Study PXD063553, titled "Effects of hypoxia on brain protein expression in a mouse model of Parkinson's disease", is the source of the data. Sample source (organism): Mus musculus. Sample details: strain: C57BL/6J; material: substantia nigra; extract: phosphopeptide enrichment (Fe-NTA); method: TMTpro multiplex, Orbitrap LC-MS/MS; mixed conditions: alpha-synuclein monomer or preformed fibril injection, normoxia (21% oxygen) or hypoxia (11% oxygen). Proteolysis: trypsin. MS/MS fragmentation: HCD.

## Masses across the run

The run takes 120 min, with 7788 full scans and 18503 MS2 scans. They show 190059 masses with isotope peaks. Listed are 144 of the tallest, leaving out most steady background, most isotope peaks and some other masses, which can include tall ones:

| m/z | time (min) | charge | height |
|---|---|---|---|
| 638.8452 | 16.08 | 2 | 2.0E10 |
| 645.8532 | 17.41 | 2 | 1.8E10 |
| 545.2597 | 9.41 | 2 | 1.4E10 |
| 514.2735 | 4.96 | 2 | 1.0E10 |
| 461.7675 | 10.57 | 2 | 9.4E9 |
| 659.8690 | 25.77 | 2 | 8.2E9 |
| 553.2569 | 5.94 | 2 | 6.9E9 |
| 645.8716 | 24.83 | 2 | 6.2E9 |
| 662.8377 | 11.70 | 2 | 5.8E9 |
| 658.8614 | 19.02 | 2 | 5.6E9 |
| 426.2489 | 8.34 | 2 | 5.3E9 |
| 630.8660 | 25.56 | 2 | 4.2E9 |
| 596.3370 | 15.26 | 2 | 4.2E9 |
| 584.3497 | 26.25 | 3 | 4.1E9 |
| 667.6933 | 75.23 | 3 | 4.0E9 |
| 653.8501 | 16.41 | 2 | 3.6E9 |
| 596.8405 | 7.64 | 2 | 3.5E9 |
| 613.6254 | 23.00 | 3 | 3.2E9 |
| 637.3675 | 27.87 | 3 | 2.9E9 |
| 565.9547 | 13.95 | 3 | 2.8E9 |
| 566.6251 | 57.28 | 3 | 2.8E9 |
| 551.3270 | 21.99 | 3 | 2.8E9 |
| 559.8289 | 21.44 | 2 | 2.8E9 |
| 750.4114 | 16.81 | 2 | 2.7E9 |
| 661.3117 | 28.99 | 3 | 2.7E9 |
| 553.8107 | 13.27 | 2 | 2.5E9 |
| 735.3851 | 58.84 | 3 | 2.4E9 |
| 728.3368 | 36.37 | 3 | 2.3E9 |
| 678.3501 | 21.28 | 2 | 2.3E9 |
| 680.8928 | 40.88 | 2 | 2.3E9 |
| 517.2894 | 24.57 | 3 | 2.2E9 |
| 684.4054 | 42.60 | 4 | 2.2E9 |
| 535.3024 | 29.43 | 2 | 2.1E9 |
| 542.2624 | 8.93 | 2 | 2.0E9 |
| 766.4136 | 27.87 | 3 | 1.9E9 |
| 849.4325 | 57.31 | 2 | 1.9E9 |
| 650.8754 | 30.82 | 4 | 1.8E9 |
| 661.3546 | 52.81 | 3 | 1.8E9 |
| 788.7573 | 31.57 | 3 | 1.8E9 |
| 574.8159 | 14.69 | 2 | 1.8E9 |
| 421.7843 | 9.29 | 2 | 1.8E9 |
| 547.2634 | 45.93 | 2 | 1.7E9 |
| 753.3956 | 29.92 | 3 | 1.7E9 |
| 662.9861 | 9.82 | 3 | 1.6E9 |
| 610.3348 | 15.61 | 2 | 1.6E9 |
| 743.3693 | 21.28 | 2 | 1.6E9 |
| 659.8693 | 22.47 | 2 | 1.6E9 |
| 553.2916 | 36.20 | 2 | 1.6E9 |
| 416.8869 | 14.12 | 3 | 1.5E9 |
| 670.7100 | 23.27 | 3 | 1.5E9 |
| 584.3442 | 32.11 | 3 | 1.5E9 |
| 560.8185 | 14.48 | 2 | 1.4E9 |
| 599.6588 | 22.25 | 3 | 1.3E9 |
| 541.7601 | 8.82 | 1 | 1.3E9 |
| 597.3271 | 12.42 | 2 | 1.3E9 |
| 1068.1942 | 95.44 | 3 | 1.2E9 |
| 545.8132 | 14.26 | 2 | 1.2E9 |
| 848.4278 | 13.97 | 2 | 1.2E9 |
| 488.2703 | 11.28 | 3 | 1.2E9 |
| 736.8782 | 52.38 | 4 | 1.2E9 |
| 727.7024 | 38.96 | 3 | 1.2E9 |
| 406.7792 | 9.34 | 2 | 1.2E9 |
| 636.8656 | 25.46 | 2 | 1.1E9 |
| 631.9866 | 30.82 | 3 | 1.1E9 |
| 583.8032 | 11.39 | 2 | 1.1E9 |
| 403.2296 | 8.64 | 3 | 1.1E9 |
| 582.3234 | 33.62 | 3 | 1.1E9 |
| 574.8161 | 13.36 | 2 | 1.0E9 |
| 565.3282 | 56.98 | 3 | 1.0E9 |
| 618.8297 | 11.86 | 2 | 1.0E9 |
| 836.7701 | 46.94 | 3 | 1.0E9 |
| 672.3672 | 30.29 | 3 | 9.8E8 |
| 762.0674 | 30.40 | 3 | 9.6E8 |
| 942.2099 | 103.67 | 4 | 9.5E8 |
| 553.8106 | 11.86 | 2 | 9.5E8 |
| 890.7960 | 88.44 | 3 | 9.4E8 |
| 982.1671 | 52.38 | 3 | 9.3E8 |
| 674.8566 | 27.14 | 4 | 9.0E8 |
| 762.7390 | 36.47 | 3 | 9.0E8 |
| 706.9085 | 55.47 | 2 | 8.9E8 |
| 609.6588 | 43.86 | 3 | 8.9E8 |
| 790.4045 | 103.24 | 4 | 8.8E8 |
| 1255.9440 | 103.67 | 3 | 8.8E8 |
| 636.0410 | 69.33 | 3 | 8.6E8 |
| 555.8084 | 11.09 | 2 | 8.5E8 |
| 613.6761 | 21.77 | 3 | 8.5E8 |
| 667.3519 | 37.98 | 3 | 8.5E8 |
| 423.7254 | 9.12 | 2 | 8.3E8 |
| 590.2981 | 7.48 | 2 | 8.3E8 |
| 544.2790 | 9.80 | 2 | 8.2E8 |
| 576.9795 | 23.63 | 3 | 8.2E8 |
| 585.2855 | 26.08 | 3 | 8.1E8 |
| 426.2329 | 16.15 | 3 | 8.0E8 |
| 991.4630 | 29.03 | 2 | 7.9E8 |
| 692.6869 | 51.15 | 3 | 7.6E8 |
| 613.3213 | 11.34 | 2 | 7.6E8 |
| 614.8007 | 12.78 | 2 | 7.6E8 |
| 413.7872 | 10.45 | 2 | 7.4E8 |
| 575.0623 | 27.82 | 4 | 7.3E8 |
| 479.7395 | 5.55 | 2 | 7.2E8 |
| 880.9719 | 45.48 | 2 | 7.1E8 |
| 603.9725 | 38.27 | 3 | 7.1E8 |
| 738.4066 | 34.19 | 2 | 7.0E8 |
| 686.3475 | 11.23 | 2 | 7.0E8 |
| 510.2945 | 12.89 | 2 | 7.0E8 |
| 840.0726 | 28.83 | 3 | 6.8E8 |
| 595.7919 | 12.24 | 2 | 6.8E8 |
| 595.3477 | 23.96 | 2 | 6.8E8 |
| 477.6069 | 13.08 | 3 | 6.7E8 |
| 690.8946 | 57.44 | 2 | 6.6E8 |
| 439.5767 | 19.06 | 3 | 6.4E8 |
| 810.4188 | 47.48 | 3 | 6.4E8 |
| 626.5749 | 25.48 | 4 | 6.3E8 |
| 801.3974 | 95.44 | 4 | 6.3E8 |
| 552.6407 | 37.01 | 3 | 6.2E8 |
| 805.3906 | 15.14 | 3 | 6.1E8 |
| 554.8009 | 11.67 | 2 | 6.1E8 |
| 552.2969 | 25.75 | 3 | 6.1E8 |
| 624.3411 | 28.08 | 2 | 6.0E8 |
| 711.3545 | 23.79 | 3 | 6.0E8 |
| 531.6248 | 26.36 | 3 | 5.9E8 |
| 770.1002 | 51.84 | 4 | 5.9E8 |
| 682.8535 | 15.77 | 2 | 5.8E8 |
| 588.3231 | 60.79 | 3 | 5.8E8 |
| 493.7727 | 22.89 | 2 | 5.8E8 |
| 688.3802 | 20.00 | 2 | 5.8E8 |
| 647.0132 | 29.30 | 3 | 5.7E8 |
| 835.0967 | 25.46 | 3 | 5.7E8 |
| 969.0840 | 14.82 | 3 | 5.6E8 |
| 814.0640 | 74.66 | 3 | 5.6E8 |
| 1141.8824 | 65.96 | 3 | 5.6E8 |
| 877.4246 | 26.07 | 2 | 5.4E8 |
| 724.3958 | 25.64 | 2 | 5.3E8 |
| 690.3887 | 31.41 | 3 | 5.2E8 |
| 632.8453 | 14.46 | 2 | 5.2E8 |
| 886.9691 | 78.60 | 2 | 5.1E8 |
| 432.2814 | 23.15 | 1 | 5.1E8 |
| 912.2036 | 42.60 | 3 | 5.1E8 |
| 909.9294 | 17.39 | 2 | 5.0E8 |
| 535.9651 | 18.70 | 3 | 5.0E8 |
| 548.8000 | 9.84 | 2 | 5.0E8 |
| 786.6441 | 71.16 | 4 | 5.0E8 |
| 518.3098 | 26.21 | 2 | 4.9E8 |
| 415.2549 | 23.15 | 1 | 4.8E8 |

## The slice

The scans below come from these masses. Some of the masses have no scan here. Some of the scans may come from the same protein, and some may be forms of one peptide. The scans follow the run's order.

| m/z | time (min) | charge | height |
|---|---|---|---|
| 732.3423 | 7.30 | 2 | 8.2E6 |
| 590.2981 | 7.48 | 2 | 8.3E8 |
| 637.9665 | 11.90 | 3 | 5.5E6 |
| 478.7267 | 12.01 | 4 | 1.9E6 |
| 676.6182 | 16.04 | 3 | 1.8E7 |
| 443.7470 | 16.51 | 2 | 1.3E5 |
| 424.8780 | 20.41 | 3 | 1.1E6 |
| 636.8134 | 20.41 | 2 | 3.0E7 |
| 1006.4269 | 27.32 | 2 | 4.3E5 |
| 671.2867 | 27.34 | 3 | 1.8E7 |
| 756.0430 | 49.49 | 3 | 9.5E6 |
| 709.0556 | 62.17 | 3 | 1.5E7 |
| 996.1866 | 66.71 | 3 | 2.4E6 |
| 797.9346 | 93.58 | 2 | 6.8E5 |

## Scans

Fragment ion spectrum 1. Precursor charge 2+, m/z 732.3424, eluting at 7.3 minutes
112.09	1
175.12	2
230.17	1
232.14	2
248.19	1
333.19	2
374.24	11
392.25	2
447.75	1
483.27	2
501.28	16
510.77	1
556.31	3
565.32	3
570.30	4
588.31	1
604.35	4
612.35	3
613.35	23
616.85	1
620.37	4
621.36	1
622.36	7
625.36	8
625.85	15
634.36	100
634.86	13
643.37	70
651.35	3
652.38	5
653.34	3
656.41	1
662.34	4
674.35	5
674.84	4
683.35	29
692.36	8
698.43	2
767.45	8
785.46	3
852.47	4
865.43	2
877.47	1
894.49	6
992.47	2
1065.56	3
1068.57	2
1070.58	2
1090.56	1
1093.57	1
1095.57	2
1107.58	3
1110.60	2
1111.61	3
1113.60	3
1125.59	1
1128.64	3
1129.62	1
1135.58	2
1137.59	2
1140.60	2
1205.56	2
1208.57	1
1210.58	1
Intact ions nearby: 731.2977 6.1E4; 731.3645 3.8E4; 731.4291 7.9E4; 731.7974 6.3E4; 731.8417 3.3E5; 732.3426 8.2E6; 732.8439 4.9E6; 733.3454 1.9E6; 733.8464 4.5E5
Call: (+304.21)-S(+79.97)PARS(+79.97)PATGR (prob. 0.99)
Annotated peaks:
112.09	1	immonium R-NH3
175.12	2	y1+
230.17	1	none
232.14	2	y2+
248.19	1	none
333.19	2	y3+
374.24	11	none
392.25	2	none
447.75	1	y9-H3PO4++
483.27	2	y5-H2O+
501.28	16	y5+
510.77	1	none
556.31	3	none
565.32	3	none
570.30	4	y6-H3PO4+
588.31	1	none
604.35	4	none
612.35	3	none
613.35	23	none
616.85	1	none
620.37	4	none
621.36	1	none
622.36	7	none
625.36	8	none
625.85	15	none
634.36	100	none
634.86	13	none
643.37	70	none
651.35	3	none
652.38	5	none
653.34	3	none
656.41	1	none
662.34	4	none
674.35	5	none
674.84	4	none
683.35	29	parent-H3PO4++
692.36	8	none
698.43	2	b4-H3PO4+
767.45	8	none
785.46	3	none
852.47	4	none
865.43	2	b5-H3PO4+
877.47	1	none
894.49	6	y9-H3PO4+
992.47	2	y9+
1065.56	3	none
1068.57	2	none
1070.58	2	none
1090.56	1	none
1093.57	1	none
1095.57	2	none
1107.58	3	none
1110.60	2	none
1111.61	3	none
1113.60	3	none
1125.59	1	none
1128.64	3	none
1129.62	1	none
1135.58	2	none
1137.59	2	none
1140.60	2	none
1205.56	2	none
1208.57	1	none
1210.58	1	none

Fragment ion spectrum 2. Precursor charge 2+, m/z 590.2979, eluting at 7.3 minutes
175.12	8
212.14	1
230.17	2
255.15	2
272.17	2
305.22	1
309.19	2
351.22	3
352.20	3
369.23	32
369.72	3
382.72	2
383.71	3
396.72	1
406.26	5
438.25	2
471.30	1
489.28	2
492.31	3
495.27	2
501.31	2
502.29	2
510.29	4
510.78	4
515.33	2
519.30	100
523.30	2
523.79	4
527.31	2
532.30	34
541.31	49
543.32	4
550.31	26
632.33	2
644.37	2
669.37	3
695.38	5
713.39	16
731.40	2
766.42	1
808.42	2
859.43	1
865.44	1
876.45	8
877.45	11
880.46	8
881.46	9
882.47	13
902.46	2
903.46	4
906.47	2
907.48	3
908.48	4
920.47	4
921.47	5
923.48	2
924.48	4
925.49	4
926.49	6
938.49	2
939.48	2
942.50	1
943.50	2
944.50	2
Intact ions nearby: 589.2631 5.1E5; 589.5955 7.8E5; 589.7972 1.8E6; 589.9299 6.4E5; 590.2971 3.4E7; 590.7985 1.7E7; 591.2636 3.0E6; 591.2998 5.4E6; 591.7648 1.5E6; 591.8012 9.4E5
Call: (+304.21)-THTS(+79.97)PPR (prob. 0.99)
Annotated peaks:
175.12	8	y1+
212.14	1	none
230.17	2	none
255.15	2	y2-NH3+
272.17	2	y2+
305.22	1	intact tag
309.19	2	none
351.22	3	y3-H2O+
352.20	3	y3-NH3+
369.23	32	y3+
369.72	3	none
382.72	2	none
383.71	3	none
396.72	1	none
406.26	5	b1+
438.25	2	y4-H3PO4+
471.30	1	none
489.28	2	none
492.31	3	none
495.27	2	none
501.31	2	none
502.29	2	none
510.29	4	none
510.78	4	none
515.33	2	a2+
519.30	100	none
523.30	2	none
523.79	4	none
527.31	2	none
532.30	34	none
541.31	49	parent-H3PO4++
543.32	4	b2+
550.31	26	none
632.33	2	none
644.37	2	b3+
669.37	3	none
695.38	5	none
713.39	16	b4-H3PO4+
731.40	2	none
766.42	1	none
808.42	2	none
859.43	1	none
865.44	1	none
876.45	8	none
877.45	11	none
880.46	8	none
881.46	9	none
882.47	13	none
902.46	2	none
903.46	4	none
906.47	2	none
907.48	3	none
908.48	4	none
920.47	4	none
921.47	5	none
923.48	2	none
924.48	4	none
925.49	4	none
926.49	6	none
938.49	2	none
939.48	2	none
942.50	1	none
943.50	2	none
944.50	2	none

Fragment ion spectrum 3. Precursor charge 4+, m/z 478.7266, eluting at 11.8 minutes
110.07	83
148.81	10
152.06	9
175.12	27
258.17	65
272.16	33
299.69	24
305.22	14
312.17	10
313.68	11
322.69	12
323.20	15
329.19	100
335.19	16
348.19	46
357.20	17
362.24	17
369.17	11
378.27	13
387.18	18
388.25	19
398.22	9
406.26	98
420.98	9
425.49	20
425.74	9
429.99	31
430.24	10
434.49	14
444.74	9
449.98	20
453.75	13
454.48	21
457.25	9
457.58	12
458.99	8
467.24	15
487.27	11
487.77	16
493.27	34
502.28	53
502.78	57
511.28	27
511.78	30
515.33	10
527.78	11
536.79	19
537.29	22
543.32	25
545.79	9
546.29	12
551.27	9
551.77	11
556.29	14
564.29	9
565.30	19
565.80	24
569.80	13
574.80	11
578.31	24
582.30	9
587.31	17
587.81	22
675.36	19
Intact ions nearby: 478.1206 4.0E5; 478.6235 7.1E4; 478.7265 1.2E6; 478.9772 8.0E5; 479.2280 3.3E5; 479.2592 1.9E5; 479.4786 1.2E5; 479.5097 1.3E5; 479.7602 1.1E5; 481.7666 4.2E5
Call: (+304.21)-THTS(+79.97)PPRAPSS(+79.97)PGR (prob. 0.50) / (+304.21)-THT(+79.97)SPPRAPSS(+79.97)PGR (prob. 0.40) / (+304.21)-THTS(+79.97)PPRAPS(+79.97)SPGR (prob. 0.05)
Annotated peaks (best match):
110.07	83	immonium H
148.81	10	none
152.06	9	none
175.12	27	y1+
258.17	65	none
272.16	33	b2++
299.69	24	none
305.22	14	intact tag
312.17	10	y3-NH3+
313.68	11	b3-H2O++
322.69	12	b3++
323.20	15	none
329.19	100	y3+
335.19	16	none
348.19	46	none
357.20	17	b4-H3PO4++
362.24	17	none
369.17	11	none
378.27	13	a1+
387.18	18	none
388.25	19	none
398.22	9	y4-H3PO4+
406.26	98	b1+
420.98	9	none
425.49	20	none
425.74	9	none
429.99	31	none
430.24	10	none
434.49	14	none
444.74	9	none
449.98	20	none
453.75	13	y9-H3PO4++
454.48	21	none
457.25	9	none
457.58	12	none
458.99	8	none
467.24	15	none
487.27	11	none
487.77	16	none
493.27	34	none
502.28	53	y10-H3PO4++
502.78	57	y10-H3PO4++ isotope
511.28	27	none
511.78	30	none
515.33	10	a2+
527.78	11	none
536.79	19	none
537.29	22	none
543.32	25	b2+
545.79	9	none
546.29	12	none
551.27	9	y10++
551.77	11	y10++ isotope
556.29	14	none
564.29	9	none
565.30	19	none
565.80	24	none
569.80	13	none
574.80	11	none
578.31	24	none
582.30	9	y6-H3PO4+
587.31	17	none
587.81	22	none
675.36	19	none

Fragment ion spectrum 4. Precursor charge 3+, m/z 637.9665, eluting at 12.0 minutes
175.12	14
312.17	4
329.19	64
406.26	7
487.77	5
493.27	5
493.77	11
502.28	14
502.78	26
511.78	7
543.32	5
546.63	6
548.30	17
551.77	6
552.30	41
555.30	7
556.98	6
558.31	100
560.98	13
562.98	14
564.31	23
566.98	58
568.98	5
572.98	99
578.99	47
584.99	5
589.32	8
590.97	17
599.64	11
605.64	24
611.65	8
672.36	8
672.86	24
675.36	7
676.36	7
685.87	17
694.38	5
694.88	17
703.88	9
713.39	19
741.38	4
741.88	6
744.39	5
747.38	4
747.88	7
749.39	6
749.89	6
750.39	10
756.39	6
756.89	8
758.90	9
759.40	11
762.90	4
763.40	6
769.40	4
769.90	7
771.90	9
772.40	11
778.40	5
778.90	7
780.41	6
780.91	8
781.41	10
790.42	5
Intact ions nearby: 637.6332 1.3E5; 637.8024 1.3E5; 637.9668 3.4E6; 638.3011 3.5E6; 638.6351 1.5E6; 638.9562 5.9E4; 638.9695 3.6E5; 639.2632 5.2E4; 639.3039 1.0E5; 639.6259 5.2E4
Against scan 2, the neutral mass is about 732.30 Da heavier. The peaks in common include that scan's b1+, b2+ and y1+.
Call: (+304.21)-THTS(+79.97)PPRAPSS(+79.97)PGR (prob. 0.55) / (+304.21)-THT(+79.97)SPPRAPSS(+79.97)PGR (prob. 0.20) / (+304.21)-THTS(+79.97)PPRAPS(+79.97)SPGR (prob. 0.05)
Annotated peaks (best match):
175.12	14	y1+
312.17	4	y3-NH3+
329.19	64	y3+
406.26	7	b1+
487.77	5	none
493.27	5	none
493.77	11	none
502.28	14	y10-H3PO4++
502.78	26	none
511.78	7	none
543.32	5	b2+
546.63	6	none
548.30	17	none
551.77	6	none
552.30	41	none
555.30	7	none
556.98	6	none
558.31	100	none
560.98	13	none
562.98	14	none
564.31	23	none
566.98	58	none
568.98	5	none
572.98	99	none
578.99	47	none
584.99	5	none
589.32	8	none
590.97	17	none
599.64	11	none
605.64	24	none
611.65	8	none
672.36	8	none
672.86	24	none
675.36	7	none
676.36	7	none
685.87	17	none
694.38	5	none
694.88	17	none
703.88	9	none
713.39	19	b4-H3PO4+
741.38	4	none
741.88	6	none
744.39	5	none
747.38	4	none
747.88	7	none
749.39	6	none
749.89	6	none
750.39	10	none
756.39	6	none
756.89	8	none
758.90	9	none
759.40	11	none
762.90	4	none
763.40	6	none
769.40	4	none
769.90	7	none
771.90	9	none
772.40	11	none
778.40	5	none
778.90	7	none
780.41	6	none
780.91	8	none
781.41	10	none
790.42	5	none

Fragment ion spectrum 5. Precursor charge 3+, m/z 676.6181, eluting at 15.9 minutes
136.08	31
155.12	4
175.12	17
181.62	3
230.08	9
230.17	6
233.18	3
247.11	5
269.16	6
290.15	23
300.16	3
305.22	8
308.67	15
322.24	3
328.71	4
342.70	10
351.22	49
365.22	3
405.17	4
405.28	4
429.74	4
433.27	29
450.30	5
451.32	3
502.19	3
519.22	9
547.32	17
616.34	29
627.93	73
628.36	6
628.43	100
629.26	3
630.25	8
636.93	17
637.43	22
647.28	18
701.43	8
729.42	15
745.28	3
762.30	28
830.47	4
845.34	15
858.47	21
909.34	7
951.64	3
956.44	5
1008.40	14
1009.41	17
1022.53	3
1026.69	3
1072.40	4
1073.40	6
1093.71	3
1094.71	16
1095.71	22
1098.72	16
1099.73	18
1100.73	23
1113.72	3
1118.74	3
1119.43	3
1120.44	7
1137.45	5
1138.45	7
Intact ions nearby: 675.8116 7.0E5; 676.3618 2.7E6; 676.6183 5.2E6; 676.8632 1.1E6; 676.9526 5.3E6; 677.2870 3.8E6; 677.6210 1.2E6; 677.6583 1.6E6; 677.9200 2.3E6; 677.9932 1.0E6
Call: (+304.21)-QNS(+79.97)LEYM(+15.99)DQNDDR (prob. 0.99)
Annotated peaks:
136.08	31	immonium Y
155.12	4	none
175.12	17	y1+
181.62	3	none
230.08	9	none
230.17	6	none
233.18	3	none
247.11	5	none
269.16	6	none
290.15	23	y2+
300.16	3	none
305.22	8	intact tag
308.67	15	none
322.24	3	none
328.71	4	none
342.70	10	none
351.22	49	none
365.22	3	none
405.17	4	y3+
405.28	4	a1+
429.74	4	none
433.27	29	b1+
450.30	5	none
451.32	3	none
502.19	3	y4-NH3+
519.22	9	y4+
547.32	17	b2+
616.34	29	b3-H3PO4+
627.93	73	none
628.36	6	none
628.43	100	none
629.26	3	y5-H2O+
630.25	8	y5-NH3+
636.93	17	none
637.43	22	none
647.28	18	y5+
701.43	8	none
729.42	15	b4-H3PO4+
745.28	3	y6-NH3+
762.30	28	y6+
830.47	4	none
845.34	15	y7-CH4SO+
858.47	21	b5-H3PO4+
909.34	7	y7+
951.64	3	none
956.44	5	b5+
1008.40	14	y8-CH4SO+
1009.41	17	y8-CH4SO+ isotope
1022.53	3	none
1026.69	3	none
1072.40	4	y8+
1073.40	6	none
1093.71	3	none
1094.71	16	none
1095.71	22	none
1098.72	16	none
1099.73	18	none
1100.73	23	none
1113.72	3	none
1118.74	3	none
1119.43	3	none
1120.44	7	none
1137.45	5	y9-CH4SO+
1138.45	7	y9-CH4SO+ isotope

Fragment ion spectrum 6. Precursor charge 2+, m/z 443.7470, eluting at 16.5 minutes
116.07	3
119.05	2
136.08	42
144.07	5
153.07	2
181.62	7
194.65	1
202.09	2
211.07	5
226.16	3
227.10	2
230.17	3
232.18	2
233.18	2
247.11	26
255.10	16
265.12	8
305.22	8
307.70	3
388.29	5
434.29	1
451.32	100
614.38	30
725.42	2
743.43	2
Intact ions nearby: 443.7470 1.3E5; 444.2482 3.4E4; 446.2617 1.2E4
Call: unknown

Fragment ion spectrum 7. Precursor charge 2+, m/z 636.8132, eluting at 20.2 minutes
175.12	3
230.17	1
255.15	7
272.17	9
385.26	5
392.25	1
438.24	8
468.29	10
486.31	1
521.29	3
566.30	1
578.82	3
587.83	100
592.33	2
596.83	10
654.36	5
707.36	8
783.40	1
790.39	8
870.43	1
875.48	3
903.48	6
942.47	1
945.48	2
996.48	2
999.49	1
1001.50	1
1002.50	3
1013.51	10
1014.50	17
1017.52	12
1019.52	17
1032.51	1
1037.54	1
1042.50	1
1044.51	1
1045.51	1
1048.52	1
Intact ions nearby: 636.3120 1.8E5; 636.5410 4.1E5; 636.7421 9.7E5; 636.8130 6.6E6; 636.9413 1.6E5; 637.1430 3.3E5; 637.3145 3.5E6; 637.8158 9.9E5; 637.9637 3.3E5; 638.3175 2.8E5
Call: (+304.21)-SEADT(+79.97)LPR (prob. 0.99)
Annotated peaks:
175.12	3	y1+
230.17	1	none
255.15	7	y2-NH3+
272.17	9	y2+
385.26	5	y3+
392.25	1	b1+
438.24	8	none
468.29	10	y4-H3PO4+
486.31	1	none
521.29	3	b2+
566.30	1	none
578.82	3	none
587.83	100	parent-H3PO4++
592.33	2	b3+
596.83	10	none
654.36	5	y6-H3PO4+
707.36	8	b4+
783.40	1	y7-H3PO4+
790.39	8	b5-H3PO4+
870.43	1	none
875.48	3	none
903.48	6	b6-H3PO4+
942.47	1	none
945.48	2	none
996.48	2	none
999.49	1	none
1001.50	1	none
1002.50	3	none
1013.51	10	none
1014.50	17	none
1017.52	12	none
1019.52	17	none
1032.51	1	none
1037.54	1	none
1042.50	1	none
1044.51	1	none
1045.51	1	none
1048.52	1	none

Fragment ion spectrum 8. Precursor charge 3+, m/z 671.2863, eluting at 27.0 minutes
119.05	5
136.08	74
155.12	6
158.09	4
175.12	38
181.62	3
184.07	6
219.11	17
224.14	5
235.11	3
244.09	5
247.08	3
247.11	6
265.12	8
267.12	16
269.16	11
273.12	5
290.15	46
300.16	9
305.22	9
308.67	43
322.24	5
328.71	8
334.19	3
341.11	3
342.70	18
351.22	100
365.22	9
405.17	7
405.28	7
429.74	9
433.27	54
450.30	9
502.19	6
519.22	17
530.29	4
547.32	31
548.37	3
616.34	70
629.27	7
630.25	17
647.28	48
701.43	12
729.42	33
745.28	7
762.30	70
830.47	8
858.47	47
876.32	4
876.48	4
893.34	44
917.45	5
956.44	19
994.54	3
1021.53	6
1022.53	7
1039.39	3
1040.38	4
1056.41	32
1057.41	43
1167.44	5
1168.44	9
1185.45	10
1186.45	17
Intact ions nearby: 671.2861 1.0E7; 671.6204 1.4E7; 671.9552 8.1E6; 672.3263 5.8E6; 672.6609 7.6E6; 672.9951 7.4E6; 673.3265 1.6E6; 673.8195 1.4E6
Compared with scan 5, the neutral mass is about 16.00 Da lighter. Shared peaks include scan 5's b2+, b5+, y1+, y2+, y3+, y4+, y5+ and y6+. Moved by the same mass: scan 5's y7+ to 893.34, y8+ to 1056.41.
Call: (+304.21)-QNS(+79.97)LEYMDQNDDR (prob. 0.99)
Annotated peaks:
119.05	5	none
136.08	74	immonium Y
155.12	6	none
158.09	4	y1-NH3+
175.12	38	y1+
181.62	3	none
184.07	6	none
219.11	17	none
224.14	5	none
235.11	3	none
244.09	5	internal DQ
247.08	3	internal MD
247.11	6	none
265.12	8	none
267.12	16	none
269.16	11	none
273.12	5	y2-NH3+
290.15	46	y2+
300.16	9	none
305.22	9	intact tag
308.67	43	none
322.24	5	none
328.71	8	none
334.19	3	none
341.11	3	none
342.70	18	none
351.22	100	none
365.22	9	none
405.17	7	y3+
405.28	7	a1+
429.74	9	none
433.27	54	b1+
450.30	9	none
502.19	6	y4-NH3+
519.22	17	y4+
530.29	4	b2-NH3+
547.32	31	b2+
548.37	3	none
616.34	70	b3-H3PO4+
629.27	7	y5-H2O+
630.25	17	y5-NH3+
647.28	48	y5+
701.43	12	none
729.42	33	b4-H3PO4+
745.28	7	y6-NH3+
762.30	70	y6+
830.47	8	none
858.47	47	b5-H3PO4+
876.32	4	y7-NH3+
876.48	4	none
893.34	44	y7+
917.45	5	none
956.44	19	b5+
994.54	3	none
1021.53	6	b6-H3PO4+
1022.53	7	b6-H3PO4+ isotope
1039.39	3	y8-NH3+
1040.38	4	y8-NH3+ isotope
1056.41	32	y8+
1057.41	43	none
1167.44	5	y9-H2O+
1168.44	9	none
1185.45	10	y9+
1186.45	17	none

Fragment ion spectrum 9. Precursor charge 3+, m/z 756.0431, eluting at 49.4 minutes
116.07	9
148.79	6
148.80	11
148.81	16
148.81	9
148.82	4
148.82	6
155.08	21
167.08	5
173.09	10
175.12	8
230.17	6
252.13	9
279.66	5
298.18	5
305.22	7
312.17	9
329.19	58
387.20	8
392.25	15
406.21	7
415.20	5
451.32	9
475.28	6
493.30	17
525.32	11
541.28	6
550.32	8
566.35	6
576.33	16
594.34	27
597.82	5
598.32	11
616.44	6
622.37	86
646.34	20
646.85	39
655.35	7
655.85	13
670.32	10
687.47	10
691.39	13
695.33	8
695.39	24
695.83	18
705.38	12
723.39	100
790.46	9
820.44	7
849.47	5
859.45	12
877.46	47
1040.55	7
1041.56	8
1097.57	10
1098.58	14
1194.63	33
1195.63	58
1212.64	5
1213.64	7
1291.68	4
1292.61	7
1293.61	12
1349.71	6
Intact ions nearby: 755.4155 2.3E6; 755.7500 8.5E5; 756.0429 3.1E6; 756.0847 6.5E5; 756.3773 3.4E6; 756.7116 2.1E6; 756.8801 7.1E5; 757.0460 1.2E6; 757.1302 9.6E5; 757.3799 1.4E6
Call: (+304.21)-STTEPGPPGYSVS(+79.97)PPVPGR (prob. 0.98)
Annotated peaks:
116.07	9	none
148.79	6	none
148.80	11	none
148.81	16	none
148.81	9	none
148.82	4	none
148.82	6	none
155.08	21	internal PG
167.08	5	none
173.09	10	none
175.12	8	y1+
230.17	6	none
252.13	9	internal PGP
279.66	5	none
298.18	5	none
305.22	7	intact tag
312.17	9	y3-NH3+
329.19	58	y3+
387.20	8	none
392.25	15	b1+
406.21	7	internal PGPPG
415.20	5	internal PPGY
451.32	9	none
475.28	6	b2-H2O+
493.30	17	b2+
525.32	11	y5+
541.28	6	none
550.32	8	none
566.35	6	a3+
576.33	16	b3-H2O+
594.34	27	b3+
597.82	5	y12-H3PO4++
598.32	11	none
616.44	6	none
622.37	86	y6+
646.34	20	y13-H3PO4++
646.85	39	none
655.35	7	none
655.85	13	none
670.32	10	none
687.47	10	none
691.39	13	y7-H3PO4+
695.33	8	y13++
695.39	24	a4+
695.83	18	none
705.38	12	b4-H2O+
723.39	100	b4+
790.46	9	y8-H3PO4+
820.44	7	b5+
849.47	5	a6+
859.45	12	b6-H2O+
877.46	47	b6+
1040.55	7	y10-H3PO4+
1041.56	8	y10-H3PO4+ isotope
1097.57	10	y11-H3PO4+
1098.58	14	none
1194.63	33	y12-H3PO4+
1195.63	58	none
1212.64	5	none
1213.64	7	none
1291.68	4	y13-H3PO4+
1292.61	7	y12+
1293.61	12	none
1349.71	6	none

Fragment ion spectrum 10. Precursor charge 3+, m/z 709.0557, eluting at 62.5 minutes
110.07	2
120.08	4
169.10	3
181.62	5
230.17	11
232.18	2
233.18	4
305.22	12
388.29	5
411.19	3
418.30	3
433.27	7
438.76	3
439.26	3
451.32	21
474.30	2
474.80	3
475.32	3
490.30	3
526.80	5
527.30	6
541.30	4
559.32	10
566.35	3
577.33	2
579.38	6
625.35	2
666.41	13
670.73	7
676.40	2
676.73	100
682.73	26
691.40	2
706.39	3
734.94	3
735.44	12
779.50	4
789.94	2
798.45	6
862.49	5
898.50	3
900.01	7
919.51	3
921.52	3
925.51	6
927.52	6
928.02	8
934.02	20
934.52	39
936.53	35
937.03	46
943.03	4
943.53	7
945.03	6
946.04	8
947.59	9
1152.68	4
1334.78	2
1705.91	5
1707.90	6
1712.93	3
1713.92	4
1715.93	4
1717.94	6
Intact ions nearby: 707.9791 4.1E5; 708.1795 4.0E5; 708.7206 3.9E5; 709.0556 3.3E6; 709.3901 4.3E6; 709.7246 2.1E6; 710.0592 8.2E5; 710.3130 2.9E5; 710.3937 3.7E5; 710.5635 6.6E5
Call: none found

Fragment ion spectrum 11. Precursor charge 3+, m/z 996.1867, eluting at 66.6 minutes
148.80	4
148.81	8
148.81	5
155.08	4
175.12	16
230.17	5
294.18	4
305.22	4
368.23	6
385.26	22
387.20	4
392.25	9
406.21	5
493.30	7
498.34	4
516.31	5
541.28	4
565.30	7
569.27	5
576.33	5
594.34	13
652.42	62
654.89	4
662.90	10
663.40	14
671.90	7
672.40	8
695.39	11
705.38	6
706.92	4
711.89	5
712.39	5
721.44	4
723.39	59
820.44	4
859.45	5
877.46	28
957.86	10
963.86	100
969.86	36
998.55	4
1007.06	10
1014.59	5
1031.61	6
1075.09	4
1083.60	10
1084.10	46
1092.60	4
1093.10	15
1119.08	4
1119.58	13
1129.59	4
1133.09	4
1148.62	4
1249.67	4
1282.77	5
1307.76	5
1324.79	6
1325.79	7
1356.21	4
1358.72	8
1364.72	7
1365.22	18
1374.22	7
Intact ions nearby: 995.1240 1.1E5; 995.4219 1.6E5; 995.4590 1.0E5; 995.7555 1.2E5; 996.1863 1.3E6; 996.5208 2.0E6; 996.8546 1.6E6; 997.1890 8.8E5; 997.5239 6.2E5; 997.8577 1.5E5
Relative to scan 9, this peptide measures about 720.43 Da heavier. Shared peaks include that scan's b1+, b2+, b3+, b4+, b5+, b6+ and y1+.
Call: (+304.21)-STTEPGPPGYSVSPPVPGRS(+79.97)PGLPIR (prob. 0.99)
Annotated peaks:
148.80	4	none
148.81	8	none
148.81	5	none
155.08	4	internal PG
175.12	16	y1+
230.17	5	none
294.18	4	internal PPV
305.22	4	intact tag
368.23	6	y3-NH3+
385.26	22	y3+
387.20	4	none
392.25	9	b1+
406.21	5	internal PGPPG
493.30	7	b2+
498.34	4	y4+
516.31	5	y10-H3PO4++
541.28	4	none
565.30	7	y10++
569.27	5	internal PGPPGY
576.33	5	b3-H2O+
594.34	13	b3+
652.42	62	y6+
654.89	4	none
662.90	10	y13-H3PO4++
663.40	14	y13-H3PO4++ isotope
671.90	7	none
672.40	8	none
695.39	11	a4+
705.38	6	b4-H2O+
706.92	4	none
711.89	5	y13++
712.39	5	y13++ isotope
721.44	4	y7-H3PO4+
723.39	59	b4+
820.44	4	b5+
859.45	5	b6-H2O+
877.46	28	b6+
957.86	10	none
963.86	100	none
969.86	36	none
998.55	4	none
1007.06	10	none
1014.59	5	none
1031.61	6	y10-H3PO4+
1075.09	4	none
1083.60	10	y22-H3PO4++
1084.10	46	none
1092.60	4	none
1093.10	15	none
1119.08	4	b20-H3PO4++
1119.58	13	none
1129.59	4	y10+
1133.09	4	none
1148.62	4	none
1249.67	4	none
1282.77	5	none
1307.76	5	none
1324.79	6	y13-H3PO4+
1325.79	7	y13-H3PO4+ isotope
1356.21	4	none
1358.72	8	none
1364.72	7	none
1365.22	18	none
1374.22	7	none

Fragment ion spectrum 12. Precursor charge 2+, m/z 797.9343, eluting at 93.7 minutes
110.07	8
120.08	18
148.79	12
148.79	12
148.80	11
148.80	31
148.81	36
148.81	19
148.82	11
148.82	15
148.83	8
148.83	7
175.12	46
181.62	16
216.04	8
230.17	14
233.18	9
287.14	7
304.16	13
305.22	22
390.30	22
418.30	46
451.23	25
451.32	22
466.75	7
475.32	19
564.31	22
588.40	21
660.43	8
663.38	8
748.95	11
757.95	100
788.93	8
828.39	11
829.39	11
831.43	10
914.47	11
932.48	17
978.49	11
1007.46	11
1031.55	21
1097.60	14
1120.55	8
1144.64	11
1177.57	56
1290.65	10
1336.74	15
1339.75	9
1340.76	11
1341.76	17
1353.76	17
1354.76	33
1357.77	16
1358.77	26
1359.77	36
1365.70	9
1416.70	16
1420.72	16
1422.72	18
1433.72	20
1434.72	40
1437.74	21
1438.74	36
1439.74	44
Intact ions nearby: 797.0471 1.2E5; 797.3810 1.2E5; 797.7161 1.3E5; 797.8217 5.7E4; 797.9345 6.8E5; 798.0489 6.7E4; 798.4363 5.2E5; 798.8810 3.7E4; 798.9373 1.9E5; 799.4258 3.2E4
Call: (+304.21)-LGIY(+79.97)TVLFER (prob. 0.99)
Annotated peaks:
110.07	8	none
120.08	18	immonium F
148.79	12	none
148.79	12	none
148.80	11	none
148.80	31	none
148.81	36	none
148.81	19	none
148.82	11	none
148.82	15	none
148.83	8	none
148.83	7	none
175.12	46	y1+
181.62	16	none
216.04	8	immonium Y(ph)
230.17	14	none
233.18	9	none
287.14	7	y2-NH3+
304.16	13	y2+
305.22	22	intact tag
390.30	22	a1+
418.30	46	b1+
451.23	25	y3+
451.32	22	none
466.75	7	none
475.32	19	b2+
564.31	22	y4+
588.40	21	b3+
660.43	8	none
663.38	8	y5+
748.95	11	parent-H3PO4++
757.95	100	none
788.93	8	parent-H2O++
828.39	11	none
829.39	11	none
831.43	10	b4+
914.47	11	b5-H2O+
932.48	17	b5+
978.49	11	none
1007.46	11	y7+
1031.55	21	b6+
1097.60	14	none
1120.55	8	y8+
1144.64	11	b7+
1177.57	56	y9+
1290.65	10	none
1336.74	15	none
1339.75	9	none
1340.76	11	none
1341.76	17	none
1353.76	17	none
1354.76	33	none
1357.77	16	none
1358.77	26	none
1359.77	36	none
1365.70	9	none
1416.70	16	none
1420.72	16	none
1422.72	18	none
1433.72	20	none
1434.72	40	none
1437.74	21	none
1438.74	36	none
1439.74	44	none

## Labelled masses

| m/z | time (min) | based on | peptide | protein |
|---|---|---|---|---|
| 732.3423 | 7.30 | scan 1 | (+304.21)-S(+79.97)PARS(+79.97)PATGR | Hepacam |
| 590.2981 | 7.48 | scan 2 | (+304.21)-THTS(+79.97)PPR | Hepacam |
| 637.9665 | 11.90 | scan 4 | (+304.21)-THTS(+79.97)PPRAPSS(+79.97)PGR (site uncertain) | Hepacam |
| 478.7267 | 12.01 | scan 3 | (+304.21)-THTS(+79.97)PPRAPSS(+79.97)PGR (site uncertain) | Hepacam |
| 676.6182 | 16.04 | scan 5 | (+304.21)-QNS(+79.97)LEYM(+15.99)DQNDDR | Hepacam |
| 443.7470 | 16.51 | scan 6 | unknown | - |
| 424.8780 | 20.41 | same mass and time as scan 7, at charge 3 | (+304.21)-SEADT(+79.97)LPR | Hepacam |
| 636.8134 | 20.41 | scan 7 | (+304.21)-SEADT(+79.97)LPR | Hepacam |
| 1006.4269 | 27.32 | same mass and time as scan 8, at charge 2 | (+304.21)-QNS(+79.97)LEYMDQNDDR | Hepacam |
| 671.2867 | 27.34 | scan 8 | (+304.21)-QNS(+79.97)LEYMDQNDDR | Hepacam |
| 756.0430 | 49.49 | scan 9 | (+304.21)-STTEPGPPGYSVS(+79.97)PPVPGR | Hepacam |
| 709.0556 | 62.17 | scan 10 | unknown | - |
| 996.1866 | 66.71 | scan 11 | (+304.21)-STTEPGPPGYSVSPPVPGRS(+79.97)PGLPIR | Hepacam |
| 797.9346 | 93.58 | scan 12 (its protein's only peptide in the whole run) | (+304.21)-LGIY(+79.97)TVLFER | Slc25a11 (rests on one peptide) |

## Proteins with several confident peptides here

- Scans 1, 2, 3, 4, 5, 7, 8, 9 and 11: 7 peptides of Hepatic and glial cell adhesion molecule (Hepacam, Q640R3). These scans cover residues 278-290, 293-300, 333-358 and 366-389 of its 418 residues.